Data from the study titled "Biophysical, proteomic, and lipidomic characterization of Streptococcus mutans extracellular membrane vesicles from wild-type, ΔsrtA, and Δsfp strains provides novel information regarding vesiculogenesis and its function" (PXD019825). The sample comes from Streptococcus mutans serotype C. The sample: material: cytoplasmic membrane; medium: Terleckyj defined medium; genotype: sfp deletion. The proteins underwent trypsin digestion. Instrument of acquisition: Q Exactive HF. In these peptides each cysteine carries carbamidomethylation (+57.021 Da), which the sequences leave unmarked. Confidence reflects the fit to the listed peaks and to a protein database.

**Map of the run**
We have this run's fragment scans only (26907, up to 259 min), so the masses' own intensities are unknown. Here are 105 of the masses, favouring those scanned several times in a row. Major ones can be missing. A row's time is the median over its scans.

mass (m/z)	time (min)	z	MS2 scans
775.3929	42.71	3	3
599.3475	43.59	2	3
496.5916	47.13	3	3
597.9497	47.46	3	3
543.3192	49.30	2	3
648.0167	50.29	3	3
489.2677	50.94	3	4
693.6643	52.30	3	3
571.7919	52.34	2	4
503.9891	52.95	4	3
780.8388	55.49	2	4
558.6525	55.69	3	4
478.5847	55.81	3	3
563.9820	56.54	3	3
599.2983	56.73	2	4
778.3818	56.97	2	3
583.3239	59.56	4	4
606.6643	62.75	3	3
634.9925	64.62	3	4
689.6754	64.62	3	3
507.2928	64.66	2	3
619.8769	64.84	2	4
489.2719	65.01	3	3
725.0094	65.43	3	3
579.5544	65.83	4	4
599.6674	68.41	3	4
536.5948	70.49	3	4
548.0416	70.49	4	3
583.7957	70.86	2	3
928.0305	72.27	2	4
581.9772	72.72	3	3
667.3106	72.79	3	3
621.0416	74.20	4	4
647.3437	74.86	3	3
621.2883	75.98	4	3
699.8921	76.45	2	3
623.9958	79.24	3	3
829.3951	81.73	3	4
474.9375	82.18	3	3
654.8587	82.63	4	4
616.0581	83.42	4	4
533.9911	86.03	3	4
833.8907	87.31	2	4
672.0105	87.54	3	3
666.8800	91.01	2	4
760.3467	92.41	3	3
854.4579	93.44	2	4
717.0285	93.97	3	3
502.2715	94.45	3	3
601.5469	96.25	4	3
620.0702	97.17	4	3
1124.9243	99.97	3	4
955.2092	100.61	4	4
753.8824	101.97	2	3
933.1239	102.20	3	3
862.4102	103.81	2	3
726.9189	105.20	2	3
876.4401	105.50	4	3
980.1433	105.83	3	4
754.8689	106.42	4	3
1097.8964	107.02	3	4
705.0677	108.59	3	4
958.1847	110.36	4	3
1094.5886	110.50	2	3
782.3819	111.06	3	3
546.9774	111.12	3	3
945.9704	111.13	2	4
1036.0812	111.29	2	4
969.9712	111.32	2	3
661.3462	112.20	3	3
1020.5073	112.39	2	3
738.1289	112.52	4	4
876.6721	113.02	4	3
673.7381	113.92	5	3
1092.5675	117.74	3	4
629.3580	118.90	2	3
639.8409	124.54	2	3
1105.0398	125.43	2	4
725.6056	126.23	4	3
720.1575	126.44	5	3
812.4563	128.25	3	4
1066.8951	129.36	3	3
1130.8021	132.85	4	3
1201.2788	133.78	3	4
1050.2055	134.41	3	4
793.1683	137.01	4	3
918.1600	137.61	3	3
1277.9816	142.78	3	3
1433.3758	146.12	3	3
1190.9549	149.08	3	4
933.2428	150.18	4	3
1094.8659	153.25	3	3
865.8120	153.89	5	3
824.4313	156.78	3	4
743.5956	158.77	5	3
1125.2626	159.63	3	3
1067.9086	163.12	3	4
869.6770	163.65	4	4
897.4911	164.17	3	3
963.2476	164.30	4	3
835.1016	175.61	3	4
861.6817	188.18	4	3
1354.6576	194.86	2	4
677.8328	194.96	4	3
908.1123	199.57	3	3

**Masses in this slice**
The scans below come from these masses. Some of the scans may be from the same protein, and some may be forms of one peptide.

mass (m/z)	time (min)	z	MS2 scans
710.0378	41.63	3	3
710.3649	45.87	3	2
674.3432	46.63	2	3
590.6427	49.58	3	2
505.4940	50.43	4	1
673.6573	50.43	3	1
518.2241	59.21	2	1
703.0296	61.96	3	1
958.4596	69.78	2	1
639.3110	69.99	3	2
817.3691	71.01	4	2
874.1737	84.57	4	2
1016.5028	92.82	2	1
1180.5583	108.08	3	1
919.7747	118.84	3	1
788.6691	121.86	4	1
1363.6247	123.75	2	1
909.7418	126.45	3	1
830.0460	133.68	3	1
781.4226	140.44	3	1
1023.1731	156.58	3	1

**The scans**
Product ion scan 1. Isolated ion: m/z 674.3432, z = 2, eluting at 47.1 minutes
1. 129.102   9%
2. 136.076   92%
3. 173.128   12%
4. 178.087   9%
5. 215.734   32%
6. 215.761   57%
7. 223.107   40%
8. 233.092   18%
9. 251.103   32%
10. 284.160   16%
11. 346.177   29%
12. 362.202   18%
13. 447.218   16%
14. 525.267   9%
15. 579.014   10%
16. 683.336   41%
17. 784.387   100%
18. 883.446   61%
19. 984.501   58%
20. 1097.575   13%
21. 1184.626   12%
Possible sequences:
1. YSLTVTGTYSQK | confident
From: Adhesin (IGS65_004350, A0AAX1K4J4)
Peak identities:
1. 129.102   9% "y1-H2O"
2. 136.076   92% "immonium Y"
3. 173.128   12% "unknown"
4. 178.087   9% "unknown"
5. 215.734   32% "unknown"
6. 215.761   57% "unknown"
7. 223.107   40% "a2"
8. 233.092   18% "b2-H2O"
9. 251.103   32% "b2"
10. 284.160   16% "unknown"
11. 346.177   29% "b3-H2O"
12. 362.202   18% "y3"
13. 447.218   16% "b4-H2O"
14. 525.267   9% "y4"
15. 579.014   10% "unknown"
16. 683.336   41% "y6"
17. 784.387   100% "y7"
18. 883.446   61% "y8"
19. 984.501   58% "y9"
20. 1097.575   13% "y10"
21. 1184.626   12% "y11"

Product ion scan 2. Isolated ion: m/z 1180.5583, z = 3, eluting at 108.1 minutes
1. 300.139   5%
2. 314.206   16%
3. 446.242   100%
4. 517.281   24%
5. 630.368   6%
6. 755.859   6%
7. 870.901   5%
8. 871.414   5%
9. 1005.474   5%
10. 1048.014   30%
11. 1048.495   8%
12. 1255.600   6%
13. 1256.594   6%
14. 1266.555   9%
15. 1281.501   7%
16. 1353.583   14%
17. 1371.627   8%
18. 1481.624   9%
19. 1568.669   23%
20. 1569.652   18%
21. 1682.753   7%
Possible sequences: no confident match

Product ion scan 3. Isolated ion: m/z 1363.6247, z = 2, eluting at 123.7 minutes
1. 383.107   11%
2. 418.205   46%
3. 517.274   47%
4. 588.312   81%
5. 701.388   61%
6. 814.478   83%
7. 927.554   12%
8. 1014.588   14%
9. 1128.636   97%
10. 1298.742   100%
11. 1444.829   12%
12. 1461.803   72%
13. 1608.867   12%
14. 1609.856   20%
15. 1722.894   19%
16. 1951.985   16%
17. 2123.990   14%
Possible sequences:
1. SGDDNNGDNDNFYGINSILLAVNER | confident
From: Adhesin (IGS65_004350, A0AAX1K4J4)
Peak identities:
1. 383.107   11% "unknown"
2. 418.205   46% "y3"
3. 517.274   47% "y4"
4. 588.312   81% "y5"
5. 701.388   61% "y6"
6. 814.478   83% "y7"
7. 927.554   12% "y8"
8. 1014.588   14% "y9"
9. 1128.636   97% "y10"
10. 1298.742   100% "y12"
11. 1444.829   12% "unknown"
12. 1461.803   72% "y13"
13. 1608.867   12% "y14"
14. 1609.856   20% "unknown"
15. 1722.894   19% "y15"
16. 1951.985   16% "y17"
17. 2123.990   14% "unknown"

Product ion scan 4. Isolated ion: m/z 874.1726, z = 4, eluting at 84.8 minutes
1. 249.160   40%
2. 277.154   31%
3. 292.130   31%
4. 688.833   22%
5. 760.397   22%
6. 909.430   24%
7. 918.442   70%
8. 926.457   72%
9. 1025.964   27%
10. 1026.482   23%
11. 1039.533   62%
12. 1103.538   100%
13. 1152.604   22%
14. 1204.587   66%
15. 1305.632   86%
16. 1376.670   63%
Possible sequences:
1. TASDPIANGVIIYQSQSGDAEATTGQSAHFELSK | probable
From: Adhesin (IGS65_004350, A0AAX1K4J4)
Peak identities:
1. 249.160   40% "int IY-CO"
2. 277.154   31% "int IY"
3. 292.130   31% "unknown"
4. 688.833   22% "y13 2+"
5. 760.397   22% "y6"
6. 909.430   24% "b10-NH3"
7. 918.442   70% "unknown"
8. 926.457   72% "b10"
9. 1025.964   27% "y20 2+"
10. 1026.482   23% "unknown"
11. 1039.533   62% "b11"
12. 1103.538   100% "y10"
13. 1152.604   22% "b12"
14. 1204.587   66% "y11"
15. 1305.632   86% "y12"
16. 1376.670   63% "y13"

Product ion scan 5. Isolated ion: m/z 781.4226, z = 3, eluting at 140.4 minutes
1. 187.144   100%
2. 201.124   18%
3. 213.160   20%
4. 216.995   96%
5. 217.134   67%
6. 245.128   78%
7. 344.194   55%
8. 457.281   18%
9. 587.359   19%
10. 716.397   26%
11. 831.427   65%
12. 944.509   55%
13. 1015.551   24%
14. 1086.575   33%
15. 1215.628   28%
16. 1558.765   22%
Possible sequences:
1. TIPFVILDEVEAALDEANVKR | probable
From: Chromosome partition protein Smc (smc, Q7ZAL0)
Peak identities:
1. 187.144   100% "a2"
2. 201.124   18% "unknown"
3. 213.160   20% "int VI"
4. 216.995   96% "unknown"
5. 217.134   67% "int PF-CO"
6. 245.128   78% "int PF"
7. 344.194   55% "int PFV"
8. 457.281   18% "int IPFV"
9. 587.359   19% "y5"
10. 716.397   26% "y6"
11. 831.427   65% "y7"
12. 944.509   55% "y8"
13. 1015.551   24% "y9"
14. 1086.575   33% "y10"
15. 1215.628   28% "y11"
16. 1558.765   22% "y14"

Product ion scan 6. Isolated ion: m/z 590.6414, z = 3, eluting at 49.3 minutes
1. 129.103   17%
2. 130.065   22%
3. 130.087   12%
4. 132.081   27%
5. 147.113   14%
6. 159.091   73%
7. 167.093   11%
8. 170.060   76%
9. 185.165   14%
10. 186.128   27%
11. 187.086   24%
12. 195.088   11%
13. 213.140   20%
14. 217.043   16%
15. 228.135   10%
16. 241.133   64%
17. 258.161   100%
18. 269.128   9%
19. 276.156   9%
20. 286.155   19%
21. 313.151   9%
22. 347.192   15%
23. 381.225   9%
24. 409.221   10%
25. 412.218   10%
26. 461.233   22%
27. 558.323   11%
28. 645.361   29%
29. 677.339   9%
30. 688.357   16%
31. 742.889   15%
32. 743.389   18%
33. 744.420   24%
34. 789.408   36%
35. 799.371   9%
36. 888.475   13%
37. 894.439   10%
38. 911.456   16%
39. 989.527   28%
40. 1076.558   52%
Possible sequences:
1. WVLTGHSTVTNLNAEK | confident
From: Adhesin (IGS65_004350, A0AAX1K4J4)
Peak identities:
1. 129.103   17% "y1-H2O"
2. 130.065   22% "unknown"
3. 130.087   12% "y1-NH3"
4. 132.081   27% "unknown"
5. 147.113   14% "y1"
6. 159.091   73% "immonium W"
7. 167.093   11% "int GH-CO"
8. 170.060   76% "unknown"
9. 185.165   14% "unknown"
10. 186.128   27% "unknown"
11. 187.086   24% "unknown"
12. 195.088   11% "int GH"
13. 213.140   20% "unknown"
14. 217.043   16% "unknown"
15. 228.135   10% "int NL"
16. 241.133   64% "unknown"
17. 258.161   100% "a2"
18. 269.128   9% "unknown"
19. 276.156   9% "y2"
20. 286.155   19% "b2"
21. 313.151   9% "unknown"
22. 347.192   15% "y3"
23. 381.225   9% "b3-H2O"
24. 409.221   10% "int LTGH"
25. 412.218   10% "unknown"
26. 461.233   22% "y4"
27. 558.323   11% "unknown"
28. 645.361   29% "unknown"
29. 677.339   9% "y13-H2O 2+"
30. 688.357   16% "y6"
31. 742.889   15% "y14 2+"
32. 743.389   18% "y14 2+ isotope"
33. 744.420   24% "unknown"
34. 789.408   36% "y7"
35. 799.371   9% "unknown"
36. 888.475   13% "y8"
37. 894.439   10% "unknown"
38. 911.456   16% "unknown"
39. 989.527   28% "y9"
40. 1076.558   52% "y10"

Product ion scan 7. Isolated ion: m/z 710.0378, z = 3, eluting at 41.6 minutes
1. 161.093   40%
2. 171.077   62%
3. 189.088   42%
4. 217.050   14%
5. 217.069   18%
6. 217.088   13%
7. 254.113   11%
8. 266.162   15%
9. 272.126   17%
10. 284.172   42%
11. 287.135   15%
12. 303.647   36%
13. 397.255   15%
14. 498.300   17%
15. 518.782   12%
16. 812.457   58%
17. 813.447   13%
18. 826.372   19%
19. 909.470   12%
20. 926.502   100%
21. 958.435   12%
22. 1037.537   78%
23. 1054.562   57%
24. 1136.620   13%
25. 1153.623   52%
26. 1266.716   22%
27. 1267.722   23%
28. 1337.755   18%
Possible sequences:
1. STTSAQNTALVQNGGSLTLHK | confident
From: Adhesin (IGS65_004350, A0AAX1K4J4)
Peak identities:
1. 161.093   40% "a2"
2. 171.077   62% "b2-H2O"
3. 189.088   42% "b2"
4. 217.050   14% "unknown"
5. 217.069   18% "unknown"
6. 217.088   13% "unknown"
7. 254.113   11% "unknown"
8. 266.162   15% "y2-H2O"
9. 272.126   17% "b3-H2O"
10. 284.172   42% "y2"
11. 287.135   15% "int SAQ"
12. 303.647   36% "unknown"
13. 397.255   15% "y3"
14. 498.300   17% "y4"
15. 518.782   12% "y10-H2O 2+"
16. 812.457   58% "y8"
17. 813.447   13% "unknown"
18. 826.372   19% "unknown"
19. 909.470   12% "y9-NH3"
20. 926.502   100% "y9"
21. 958.435   12% "b10-NH3"
22. 1037.537   78% "y10-NH3"
23. 1054.562   57% "y10"
24. 1136.620   13% "y11-NH3"
25. 1153.623   52% "y11"
26. 1266.716   22% "y12"
27. 1267.722   23% "y12 isotope"
28. 1337.755   18% "y13"

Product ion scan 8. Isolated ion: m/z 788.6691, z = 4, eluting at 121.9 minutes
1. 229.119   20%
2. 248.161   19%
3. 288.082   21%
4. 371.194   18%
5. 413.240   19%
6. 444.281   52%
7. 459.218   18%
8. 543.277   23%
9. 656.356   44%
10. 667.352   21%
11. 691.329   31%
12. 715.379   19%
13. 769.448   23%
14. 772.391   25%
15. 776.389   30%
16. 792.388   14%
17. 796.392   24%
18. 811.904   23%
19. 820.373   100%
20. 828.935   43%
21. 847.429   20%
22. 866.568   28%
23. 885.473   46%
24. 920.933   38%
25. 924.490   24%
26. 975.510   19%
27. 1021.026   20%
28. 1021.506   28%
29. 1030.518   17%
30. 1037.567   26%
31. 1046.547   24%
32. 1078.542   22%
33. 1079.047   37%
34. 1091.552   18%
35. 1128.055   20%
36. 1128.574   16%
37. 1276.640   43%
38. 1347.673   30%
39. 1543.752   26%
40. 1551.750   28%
Possible sequences:
1. TALQELLQVDGDVLIDYEVLKESGPAHAK | probable
From: Ribonuclease 3 (rnc, Q8DT66)
Peak identities:
1. 229.119   20% "unknown"
2. 248.161   19% "unknown"
3. 288.082   21% "int DGD"
4. 371.194   18% "int LQE"
5. 413.240   19% "unknown"
6. 444.281   52% "unknown"
7. 459.218   18% "unknown"
8. 543.277   23% "b5"
9. 656.356   44% "b6"
10. 667.352   21% "y7"
11. 691.329   31% "unknown"
12. 715.379   19% "unknown"
13. 769.448   23% "b7"
14. 772.391   25% "y14 2+"
15. 776.389   30% "unknown"
16. 792.388   14% "unknown"
17. 796.392   24% "y8"
18. 811.904   23% "unknown"
19. 820.373   100% "unknown"
20. 828.935   43% "y15 2+"
21. 847.429   20% "unknown"
22. 866.568   28% "unknown"
23. 885.473   46% "y16 2+"
24. 920.933   38% "unknown"
25. 924.490   24% "y9"
26. 975.510   19% "unknown"
27. 1021.026   20% "y19 2+"
28. 1021.506   28% "unknown"
29. 1030.518   17% "unknown"
30. 1037.567   26% "y10"
31. 1046.547   24% "unknown"
32. 1078.542   22% "y20 2+"
33. 1079.047   37% "y20 2+ isotope"
34. 1091.552   18% "unknown"
35. 1128.055   20% "unknown"
36. 1128.574   16% "unknown"
37. 1276.640   43% "unknown"
38. 1347.673   30% "unknown"
39. 1543.752   26% "y14"
40. 1551.750   28% "unknown"
Likely co-fragmented peptide: AILDLFAAGFATEEETAAEIKR, charge 3, m/z 789.41; its peaks: 413.240 -> b4, 1046.547 -> y9, 1276.640 -> y11, 1347.673 -> y12

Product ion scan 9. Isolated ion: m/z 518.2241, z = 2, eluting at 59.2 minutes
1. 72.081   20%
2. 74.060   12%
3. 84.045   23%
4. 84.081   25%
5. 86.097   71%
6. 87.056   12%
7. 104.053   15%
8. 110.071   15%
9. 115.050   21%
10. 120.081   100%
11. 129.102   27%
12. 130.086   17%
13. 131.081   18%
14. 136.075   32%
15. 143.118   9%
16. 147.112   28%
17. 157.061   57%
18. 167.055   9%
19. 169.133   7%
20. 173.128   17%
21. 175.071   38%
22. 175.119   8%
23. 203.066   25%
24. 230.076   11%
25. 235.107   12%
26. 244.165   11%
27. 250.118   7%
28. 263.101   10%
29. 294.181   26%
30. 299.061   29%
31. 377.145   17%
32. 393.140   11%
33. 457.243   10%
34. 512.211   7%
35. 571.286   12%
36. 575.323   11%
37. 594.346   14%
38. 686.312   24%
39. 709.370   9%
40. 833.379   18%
Possible sequences:
1. SDFDNYFK | confident
From: Adhesin (IGS65_004350, A0AAX1K4J4)
Peak identities:
1. 72.081   20% "unknown"
2. 74.060   12% "unknown"
3. 84.045   23% "unknown"
4. 84.081   25% "immonium K-NH3"
5. 86.097   71% "unknown"
6. 87.056   12% "immonium N"
7. 104.053   15% "unknown"
8. 110.071   15% "unknown"
9. 115.050   21% "unknown"
10. 120.081   100% "immonium F"
11. 129.102   27% "y1-H2O"
12. 130.086   17% "y1-NH3"
13. 131.081   18% "unknown"
14. 136.075   32% "immonium Y"
15. 143.118   9% "unknown"
16. 147.112   28% "y1"
17. 157.061   57% "unknown"
18. 167.055   9% "unknown"
19. 169.133   7% "unknown"
20. 173.128   17% "unknown"
21. 175.071   38% "a2"
22. 175.119   8% "unknown"
23. 203.066   25% "b2"
24. 230.076   11% "unknown"
25. 235.107   12% "unknown"
26. 244.165   11% "unknown"
27. 250.118   7% "unknown"
28. 263.101   10% "unknown"
29. 294.181   26% "y2"
30. 299.061   29% "unknown"
31. 377.145   17% "int FDN"
32. 393.140   11% "int DNY"
33. 457.243   10% "y3"
34. 512.211   7% "unknown"
35. 571.286   12% "y4"
36. 575.323   11% "unknown"
37. 594.346   14% "unknown"
38. 686.312   24% "y5"
39. 709.370   9% "unknown"
40. 833.379   18% "y6"

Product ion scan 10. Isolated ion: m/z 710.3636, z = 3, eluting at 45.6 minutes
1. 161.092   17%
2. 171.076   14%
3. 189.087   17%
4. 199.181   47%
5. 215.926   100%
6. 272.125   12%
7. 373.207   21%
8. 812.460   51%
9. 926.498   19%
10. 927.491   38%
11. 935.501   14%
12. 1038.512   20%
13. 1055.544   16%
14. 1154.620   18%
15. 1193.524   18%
Relative to scan 7, the neutral mass is about 0.98 Da heavier. The peaks in common include scan 7's b2 and y8. Moved by the same mass: that scan's y9 to 927.491, y10 to 1055.544, y11 to 1154.620.
Possible sequences:
1. STTSAQNTALVQN[+0.9840]GGSLTLHK | probable
From: Adhesin (IGS65_004350, A0AAX1K4J4)
Peak identities:
1. 161.092   17% "a2"
2. 171.076   14% "b2-H2O"
3. 189.087   17% "b2"
4. 199.181   47% "unknown"
5. 215.926   100% "unknown"
6. 272.125   12% "b3-H2O"
7. 373.207   21% "unknown"
8. 812.460   51% "y8"
9. 926.498   19% "unknown"
10. 927.491   38% "y9"
11. 935.501   14% "unknown"
12. 1038.512   20% "y10-NH3"
13. 1055.544   16% "y10"
14. 1154.620   18% "y11"
15. 1193.524   18% "unknown"

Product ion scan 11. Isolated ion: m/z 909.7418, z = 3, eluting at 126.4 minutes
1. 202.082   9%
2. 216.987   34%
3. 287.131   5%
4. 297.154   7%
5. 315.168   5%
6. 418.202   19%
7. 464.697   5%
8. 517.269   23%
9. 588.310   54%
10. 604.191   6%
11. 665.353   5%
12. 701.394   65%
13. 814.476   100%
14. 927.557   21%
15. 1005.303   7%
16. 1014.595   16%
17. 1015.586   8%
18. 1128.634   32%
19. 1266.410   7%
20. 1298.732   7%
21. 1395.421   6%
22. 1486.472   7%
Against scan 3, this peptide measures about 0.97 Da heavier. Shared peaks include that scan's y4, y5, y6, y7, y8, y9, y10 and y12.
Possible sequences:
1. SGDDNN[+0.9840]GDNDNFYGINSILLAVNER | likely
2. SGDDN[+0.9840]NGDNDNFYGINSILLAVNER | unlikely
3. SGDDNNGDN[+0.9840]DNFYGINSILLAVNER | unlikely
From: Adhesin (IGS65_004350, A0AAX1K4J4)
Peak identities under the best match:
1. 202.082   9% "int NS"
2. 216.987   34% "unknown"
3. 287.131   5% "y2-NH3"
4. 297.154   7% "int INS-H2O"
5. 315.168   5% "int INS"
6. 418.202   19% "y3"
7. 464.697   5% "unknown"
8. 517.269   23% "y4"
9. 588.310   54% "y5"
10. 604.191   6% "b6"
11. 665.353   5% "unknown"
12. 701.394   65% "y6"
13. 814.476   100% "y7"
14. 927.557   21% "y8"
15. 1005.303   7% "b10"
16. 1014.595   16% "y9"
17. 1015.586   8% "unknown"
18. 1128.634   32% "y10"
19. 1266.410   7% "b12"
20. 1298.732   7% "y12"
21. 1395.421   6% "unknown"
22. 1486.472   7% "b14"

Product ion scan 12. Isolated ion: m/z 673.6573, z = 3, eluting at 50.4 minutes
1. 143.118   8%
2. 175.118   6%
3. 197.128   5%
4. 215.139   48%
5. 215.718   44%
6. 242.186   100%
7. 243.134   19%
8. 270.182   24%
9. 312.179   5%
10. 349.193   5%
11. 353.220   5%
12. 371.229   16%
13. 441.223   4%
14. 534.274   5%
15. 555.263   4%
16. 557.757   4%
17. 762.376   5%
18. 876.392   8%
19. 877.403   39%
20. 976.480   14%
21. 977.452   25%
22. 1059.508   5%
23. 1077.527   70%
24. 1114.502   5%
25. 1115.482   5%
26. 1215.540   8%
Possible sequences:
1. ELLETAFTHTSYANEHR | confident
From: Ribonuclease 3 (rnc, Q8DT66)
Peak identities:
1. 143.118   8% "unknown"
2. 175.118   6% "y1"
3. 197.128   5% "unknown"
4. 215.139   48% "a2"
5. 215.718   44% "unknown"
6. 242.186   100% "unknown"
7. 243.134   19% "b2"
8. 270.182   24% "unknown"
9. 312.179   5% "y2"
10. 349.193   5% "unknown"
11. 353.220   5% "unknown"
12. 371.229   16% "unknown"
13. 441.223   4% "y3"
14. 534.274   5% "unknown"
15. 555.263   4% "y4"
16. 557.757   4% "y9 2+"
17. 762.376   5% "unknown"
18. 876.392   8% "y7"
19. 877.403   39% "unknown"
20. 976.480   14% "unknown"
21. 977.452   25% "y8"
22. 1059.508   5% "unknown"
23. 1077.527   70% "unknown"
24. 1114.502   5% "y9"
25. 1115.482   5% "unknown"
26. 1215.540   8% "y10"

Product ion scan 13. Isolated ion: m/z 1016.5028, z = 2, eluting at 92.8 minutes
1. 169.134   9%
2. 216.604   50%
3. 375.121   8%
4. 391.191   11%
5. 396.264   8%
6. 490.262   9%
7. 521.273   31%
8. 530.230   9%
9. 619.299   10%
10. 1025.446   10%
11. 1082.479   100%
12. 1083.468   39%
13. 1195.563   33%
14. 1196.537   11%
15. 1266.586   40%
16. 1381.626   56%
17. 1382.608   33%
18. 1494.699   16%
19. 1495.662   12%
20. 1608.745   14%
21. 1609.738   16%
Possible sequences:
1. GLGPVNLDAIGQYDEVSER | confident
From: Chromosome partition protein Smc (smc, Q7ZAL0)
Peak identities:
1. 169.134   9% "unknown"
2. 216.604   50% "unknown"
3. 375.121   8% "unknown"
4. 391.191   11% "y3"
5. 396.264   8% "unknown"
6. 490.262   9% "y4"
7. 521.273   31% "b6-NH3"
8. 530.230   9% "unknown"
9. 619.299   10% "y5"
10. 1025.446   10% "y8"
11. 1082.479   100% "y9"
12. 1083.468   39% "unknown"
13. 1195.563   33% "y10"
14. 1196.537   11% "unknown"
15. 1266.586   40% "y11"
16. 1381.626   56% "y12"
17. 1382.608   33% "unknown"
18. 1494.699   16% "y13"
19. 1495.662   12% "unknown"
20. 1608.745   14% "y14"
21. 1609.738   16% "y14 isotope"

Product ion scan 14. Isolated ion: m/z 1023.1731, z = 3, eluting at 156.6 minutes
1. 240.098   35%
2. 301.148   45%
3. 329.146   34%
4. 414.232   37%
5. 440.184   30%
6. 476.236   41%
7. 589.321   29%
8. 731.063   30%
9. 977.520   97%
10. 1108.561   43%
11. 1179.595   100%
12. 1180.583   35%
Possible sequences:
1. TAQLVQNLEAAYAEQQEAMFQLLDDVK isolated at M+1 | likely
2. TAQLVQN[+0.9840]LEAAYAEQQEAMFQLLDDVK | unlikely
From: Chromosome partition protein Smc (smc, Q7ZAL0), if the peptide is right
Peak identities under the best match:
1. 240.098   35% "unknown"
2. 301.148   45% "b3"
3. 329.146   34% "unknown"
4. 414.232   37% "b4"
5. 440.184   30% "unknown"
6. 476.236   41% "y4"
7. 589.321   29% "y5"
8. 731.063   30% "unknown"
9. 977.520   97% "y8"
10. 1108.561   43% "y9"
11. 1179.595   100% "y10"
12. 1180.583   35% "unknown"

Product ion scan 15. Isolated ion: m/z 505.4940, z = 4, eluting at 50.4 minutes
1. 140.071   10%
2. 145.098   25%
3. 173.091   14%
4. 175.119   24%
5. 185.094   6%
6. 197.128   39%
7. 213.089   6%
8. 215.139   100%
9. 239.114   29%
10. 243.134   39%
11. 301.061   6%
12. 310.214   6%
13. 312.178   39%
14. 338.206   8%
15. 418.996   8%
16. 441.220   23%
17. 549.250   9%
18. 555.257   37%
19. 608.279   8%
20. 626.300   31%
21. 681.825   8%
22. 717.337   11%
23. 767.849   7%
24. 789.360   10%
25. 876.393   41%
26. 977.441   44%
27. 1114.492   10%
Same neutral mass as scan 12, at another charge and at about the same time. Recurring here: that scan's b2, y1, y2, y3, y4, y7, y8 and y9.
Possible sequences:
1. ELLETAFTHTSYANEHR | confident
From: Ribonuclease 3 (rnc, Q8DT66)
Peak identities:
1. 140.071   10% "unknown"
2. 145.098   25% "int TA-CO"
3. 173.091   14% "int TA"
4. 175.119   24% "y1"
5. 185.094   6% "unknown"
6. 197.128   39% "unknown"
7. 213.089   6% "unknown"
8. 215.139   100% "a2"
9. 239.114   29% "int TH"
10. 243.134   39% "b2"
11. 301.061   6% "unknown"
12. 310.214   6% "unknown"
13. 312.178   39% "y2"
14. 338.206   8% "b3-H2O"
15. 418.996   8% "unknown"
16. 441.220   23% "y3"
17. 549.250   9% "y9-NH3 2+"
18. 555.257   37% "y4"
19. 608.279   8% "y10 2+"
20. 626.300   31% "y5"
21. 681.825   8% "unknown"
22. 717.337   11% "y12 2+"
23. 767.849   7% "y13 2+"
24. 789.360   10% "y6"
25. 876.393   41% "y7"
26. 977.441   44% "y8"
27. 1114.492   10% "y9"

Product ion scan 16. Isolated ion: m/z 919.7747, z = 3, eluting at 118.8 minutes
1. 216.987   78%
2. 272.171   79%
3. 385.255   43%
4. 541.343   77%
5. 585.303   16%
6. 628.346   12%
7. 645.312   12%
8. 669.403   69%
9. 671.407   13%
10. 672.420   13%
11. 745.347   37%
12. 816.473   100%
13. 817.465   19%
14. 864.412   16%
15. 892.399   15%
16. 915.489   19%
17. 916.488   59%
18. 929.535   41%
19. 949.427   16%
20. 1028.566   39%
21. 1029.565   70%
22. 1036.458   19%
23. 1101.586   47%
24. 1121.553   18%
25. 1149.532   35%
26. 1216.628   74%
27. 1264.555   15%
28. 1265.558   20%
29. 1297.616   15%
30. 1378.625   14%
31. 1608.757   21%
Possible sequences:
1. IREWCFGSLDGGYDGDLFQGVLPR | confident
From: Histidine phosphatase family protein (IGS65_008010, A0A0A8K891)
Peak identities:
1. 216.987   78% "unknown"
2. 272.171   79% "y2"
3. 385.255   43% "y3"
4. 541.343   77% "y5"
5. 585.303   16% "b4"
6. 628.346   12% "unknown"
7. 645.312   12% "unknown"
8. 669.403   69% "y6"
9. 671.407   13% "unknown"
10. 672.420   13% "unknown"
11. 745.347   37% "b5"
12. 816.473   100% "y7"
13. 817.465   19% "unknown"
14. 864.412   16% "a6"
15. 892.399   15% "b6"
16. 915.489   19% "unknown"
17. 916.488   59% "unknown"
18. 929.535   41% "unknown"
19. 949.427   16% "b7"
20. 1028.566   39% "unknown"
21. 1029.565   70% "unknown"
22. 1036.458   19% "b8"
23. 1101.586   47% "y10"
24. 1121.553   18% "a9"
25. 1149.532   35% "b9"
26. 1216.628   74% "y11"
27. 1264.555   15% "b10"
28. 1265.558   20% "b10 isotope"
29. 1297.616   15% "unknown"
30. 1378.625   14% "b12"
31. 1608.757   21% "y15"

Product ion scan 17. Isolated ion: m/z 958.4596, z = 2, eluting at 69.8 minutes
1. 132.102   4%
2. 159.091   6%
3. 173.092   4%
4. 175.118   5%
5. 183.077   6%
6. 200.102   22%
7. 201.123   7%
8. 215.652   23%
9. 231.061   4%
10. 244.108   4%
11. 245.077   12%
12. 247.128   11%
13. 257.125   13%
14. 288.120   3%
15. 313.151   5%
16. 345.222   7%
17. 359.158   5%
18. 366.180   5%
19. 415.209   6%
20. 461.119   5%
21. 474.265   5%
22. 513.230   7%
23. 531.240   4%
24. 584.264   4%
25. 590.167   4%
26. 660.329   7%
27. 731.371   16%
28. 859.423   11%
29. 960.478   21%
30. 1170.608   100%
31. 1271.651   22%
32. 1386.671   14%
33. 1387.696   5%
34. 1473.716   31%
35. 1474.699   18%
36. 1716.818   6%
Possible sequences:
1. AQGWSDTPLTQAGEEGIR | confident
From: Histidine phosphatase family protein (IGS65_008010, A0A0A8K891)
Peak identities:
1. 132.102   4% "unknown"
2. 159.091   6% "immonium W"
3. 173.092   4% "unknown"
4. 175.118   5% "y1"
5. 183.077   6% "b2-NH3"
6. 200.102   22% "b2"
7. 201.123   7% "unknown"
8. 215.652   23% "unknown"
9. 231.061   4% "unknown"
10. 244.108   4% "int GW"
11. 245.077   12% "unknown"
12. 247.128   11% "unknown"
13. 257.125   13% "b3"
14. 288.120   3% "unknown"
15. 313.151   5% "unknown"
16. 345.222   7% "y3"
17. 359.158   5% "unknown"
18. 366.180   5% "unknown"
19. 415.209   6% "unknown"
20. 461.119   5% "unknown"
21. 474.265   5% "y4"
22. 513.230   7% "unknown"
23. 531.240   4% "unknown"
24. 584.264   4% "unknown"
25. 590.167   4% "unknown"
26. 660.329   7% "y6"
27. 731.371   16% "y7"
28. 859.423   11% "y8"
29. 960.478   21% "y9"
30. 1170.608   100% "y11"
31. 1271.651   22% "y12"
32. 1386.671   14% "y13"
33. 1387.696   5% "unknown"
34. 1473.716   31% "y14"
35. 1474.699   18% "unknown"
36. 1716.818   6% "y16"

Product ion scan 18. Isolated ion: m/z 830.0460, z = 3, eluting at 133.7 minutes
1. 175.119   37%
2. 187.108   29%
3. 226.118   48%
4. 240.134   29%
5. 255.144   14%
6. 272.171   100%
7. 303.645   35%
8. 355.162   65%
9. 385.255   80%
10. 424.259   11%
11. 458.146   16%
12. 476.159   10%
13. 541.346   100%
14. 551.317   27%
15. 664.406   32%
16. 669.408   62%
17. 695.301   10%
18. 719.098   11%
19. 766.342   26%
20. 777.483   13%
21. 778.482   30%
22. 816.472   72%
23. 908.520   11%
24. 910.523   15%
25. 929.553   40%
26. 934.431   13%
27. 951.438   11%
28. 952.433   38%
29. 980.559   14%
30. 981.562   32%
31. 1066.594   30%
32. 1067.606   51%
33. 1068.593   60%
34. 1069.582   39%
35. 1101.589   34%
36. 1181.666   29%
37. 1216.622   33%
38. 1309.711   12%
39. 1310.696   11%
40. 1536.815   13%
Compared with scan 16, this peptide measures about 269.19 Da lighter. The peaks in common include scan 16's y2, y3, y5, y6, y7, y10 and y11. Shifted by that mass: that scan's b5 to 476.159 (b3 here).
Possible sequences:
1. EWCFGSLDGGYDGDLFQGVLPR | probable
From: Histidine phosphatase family protein (IGS65_008010, A0A0A8K891)
Peak identities:
1. 175.119   37% "y1"
2. 187.108   29% "unknown"
3. 226.118   48% "unknown"
4. 240.134   29% "unknown"
5. 255.144   14% "y2-NH3"
6. 272.171   100% "y2"
7. 303.645   35% "unknown"
8. 355.162   65% "unknown"
9. 385.255   80% "y3"
10. 424.259   11% "unknown"
11. 458.146   16% "b3-H2O"
12. 476.159   10% "b3"
13. 541.346   100% "y5"
14. 551.317   27% "y10 2+"
15. 664.406   32% "unknown"
16. 669.408   62% "y6"
17. 695.301   10% "unknown"
18. 719.098   11% "unknown"
19. 766.342   26% "unknown"
20. 777.483   13% "unknown"
21. 778.482   30% "unknown"
22. 816.472   72% "y7"
23. 908.520   11% "unknown"
24. 910.523   15% "unknown"
25. 929.553   40% "y8"
26. 934.431   13% "unknown"
27. 951.438   11% "unknown"
28. 952.433   38% "unknown"
29. 980.559   14% "unknown"
30. 981.562   32% "unknown"
31. 1066.594   30% "unknown"
32. 1067.606   51% "unknown"
33. 1068.593   60% "unknown"
34. 1069.582   39% "unknown"
35. 1101.589   34% "y10"
36. 1181.666   29% "unknown"
37. 1216.622   33% "y11"
38. 1309.711   12% "unknown"
39. 1310.696   11% "unknown"
40. 1536.815   13% "unknown"

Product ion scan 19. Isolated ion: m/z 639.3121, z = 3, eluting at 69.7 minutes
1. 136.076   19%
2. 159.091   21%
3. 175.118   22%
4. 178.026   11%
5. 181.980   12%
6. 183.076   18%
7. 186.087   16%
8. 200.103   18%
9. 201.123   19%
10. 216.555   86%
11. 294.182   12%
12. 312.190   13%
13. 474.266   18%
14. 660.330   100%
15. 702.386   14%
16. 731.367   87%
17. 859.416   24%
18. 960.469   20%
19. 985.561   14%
The same neutral mass as scan 17, in a different charge state and at about the same time. Shared peaks include that scan's b2, y1, y4, y6, y7, y8 and y9.
Possible sequences:
1. AQGWSDTPLTQAGEEGIR | probable
From: Histidine phosphatase family protein (IGS65_008010, A0A0A8K891)
Peak identities:
1. 136.076   19% "unknown"
2. 159.091   21% "immonium W"
3. 175.118   22% "y1"
4. 178.026   11% "unknown"
5. 181.980   12% "unknown"
6. 183.076   18% "b2-NH3"
7. 186.087   16% "int QG"
8. 200.103   18% "b2"
9. 201.123   19% "unknown"
10. 216.555   86% "unknown"
11. 294.182   12% "int TPL-H2O"
12. 312.190   13% "int TPL"
13. 474.266   18% "y4"
14. 660.330   100% "y6"
15. 702.386   14% "unknown"
16. 731.367   87% "y7"
17. 859.416   24% "y8"
18. 960.469   20% "y9"
19. 985.561   14% "unknown"

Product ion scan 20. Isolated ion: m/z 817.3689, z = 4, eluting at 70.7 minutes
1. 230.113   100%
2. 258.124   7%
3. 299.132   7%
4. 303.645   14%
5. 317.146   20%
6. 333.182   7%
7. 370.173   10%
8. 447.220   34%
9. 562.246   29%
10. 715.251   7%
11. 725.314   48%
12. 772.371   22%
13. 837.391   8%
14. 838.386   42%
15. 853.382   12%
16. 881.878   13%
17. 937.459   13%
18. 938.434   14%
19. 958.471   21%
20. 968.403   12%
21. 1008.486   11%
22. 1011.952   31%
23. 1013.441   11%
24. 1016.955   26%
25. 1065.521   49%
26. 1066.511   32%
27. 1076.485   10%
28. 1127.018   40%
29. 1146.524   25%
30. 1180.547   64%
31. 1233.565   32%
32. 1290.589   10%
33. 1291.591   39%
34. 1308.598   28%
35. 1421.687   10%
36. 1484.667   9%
Possible sequences: no peptide assigned

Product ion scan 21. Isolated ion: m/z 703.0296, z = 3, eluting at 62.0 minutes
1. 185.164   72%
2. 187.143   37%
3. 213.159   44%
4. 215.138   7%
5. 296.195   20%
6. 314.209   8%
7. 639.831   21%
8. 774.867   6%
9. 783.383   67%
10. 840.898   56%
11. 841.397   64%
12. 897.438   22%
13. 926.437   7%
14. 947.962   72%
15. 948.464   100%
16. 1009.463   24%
Possible sequences:
1. LVTLDGTEIRPGGSFSGGTSR | probable
From: Chromosome partition protein Smc (smc, Q7ZAL0)
Peak identities:
1. 185.164   72% "a2"
2. 187.143   37% "int TL-CO"
3. 213.159   44% "b2"
4. 215.138   7% "int TL"
5. 296.195   20% "b3-H2O"
6. 314.209   8% "b3"
7. 639.831   21% "y13 2+"
8. 774.867   6% "y16-NH3 2+"
9. 783.383   67% "y16 2+"
10. 840.898   56% "y17 2+"
11. 841.397   64% "y17 2+ isotope"
12. 897.438   22% "y18 2+"
13. 926.437   7% "unknown"
14. 947.962   72% "y19 2+"
15. 948.464   100% "y19 2+ isotope"
16. 1009.463   24% "y11"

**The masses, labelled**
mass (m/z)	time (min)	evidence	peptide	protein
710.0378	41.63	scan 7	STTSAQNTALVQNGGSLTLHK	Adhesin (A0AAX1K4J4)
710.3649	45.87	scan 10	STTSAQNTALVQN[+0.9840]GGSLTLHK	Adhesin (A0AAX1K4J4)
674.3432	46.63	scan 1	YSLTVTGTYSQK	Adhesin (A0AAX1K4J4)
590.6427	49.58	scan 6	WVLTGHSTVTNLNAEK	Adhesin (A0AAX1K4J4)
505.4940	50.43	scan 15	ELLETAFTHTSYANEHR	rnc
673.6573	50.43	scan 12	ELLETAFTHTSYANEHR	rnc
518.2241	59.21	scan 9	SDFDNYFK	Adhesin (A0AAX1K4J4)
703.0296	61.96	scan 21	LVTLDGTEIRPGGSFSGGTSR	smc
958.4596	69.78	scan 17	AQGWSDTPLTQAGEEGIR	Histidine phosphatase family protein (A0A0A8K891)
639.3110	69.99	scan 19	AQGWSDTPLTQAGEEGIR	Histidine phosphatase family protein (A0A0A8K891)
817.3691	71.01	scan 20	unknown	-
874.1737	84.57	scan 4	TASDPIANGVIIYQSQSGDAEATTGQSAHFELSK	Adhesin (A0AAX1K4J4)
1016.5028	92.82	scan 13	GLGPVNLDAIGQYDEVSER	smc
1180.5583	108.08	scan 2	unknown	-
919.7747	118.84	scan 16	IREWCFGSLDGGYDGDLFQGVLPR	Histidine phosphatase family protein (A0A0A8K891)
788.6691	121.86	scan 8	TALQELLQVDGDVLIDYEVLKESGPAHAK	rnc
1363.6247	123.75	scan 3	SGDDNNGDNDNFYGINSILLAVNER	Adhesin (A0AAX1K4J4)
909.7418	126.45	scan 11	SGDDNN[+0.9840]GDNDNFYGINSILLAVNER (site uncertain)	Adhesin (A0AAX1K4J4)
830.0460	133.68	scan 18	EWCFGSLDGGYDGDLFQGVLPR	Histidine phosphatase family protein (A0A0A8K891)
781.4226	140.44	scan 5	TIPFVILDEVEAALDEANVKR	smc
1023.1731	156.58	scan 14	TAQLVQNLEAAYAEQQEAMFQLLDDVK isolated at M+1 (uncertain)	smc, if the peptide is right

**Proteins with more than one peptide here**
- Scans 1, 3, 4, 6, 7, 9, 10 and 11: 6 peptides of Adhesin (IGS65_004350, A0AAX1K4J4). These scans cover residues 82-102, 108-132, 272-305, 425-440, 469-480 and 497-504 of its 518 residues.
- Scans 5, 13 and 21: 3 peptides of Chromosome partition protein Smc (smc, Q7ZAL0). These scans cover residues 646-666, 976-994 and 1103-1123 of its 1178 residues. Scan 14 may belong here too.
- Scans 8, 12 and 15: 2 peptides of Ribonuclease 3 (rnc, Q8DT66). These scans cover residues 20-36 and 163-191 of its 231 residues.
- Scans 16, 17, 18 and 19: 3 peptides of Histidine phosphatase family protein (IGS65_008010, A0A0A8K891). These scans cover residues 22-39 and 87-110 of its 236 residues.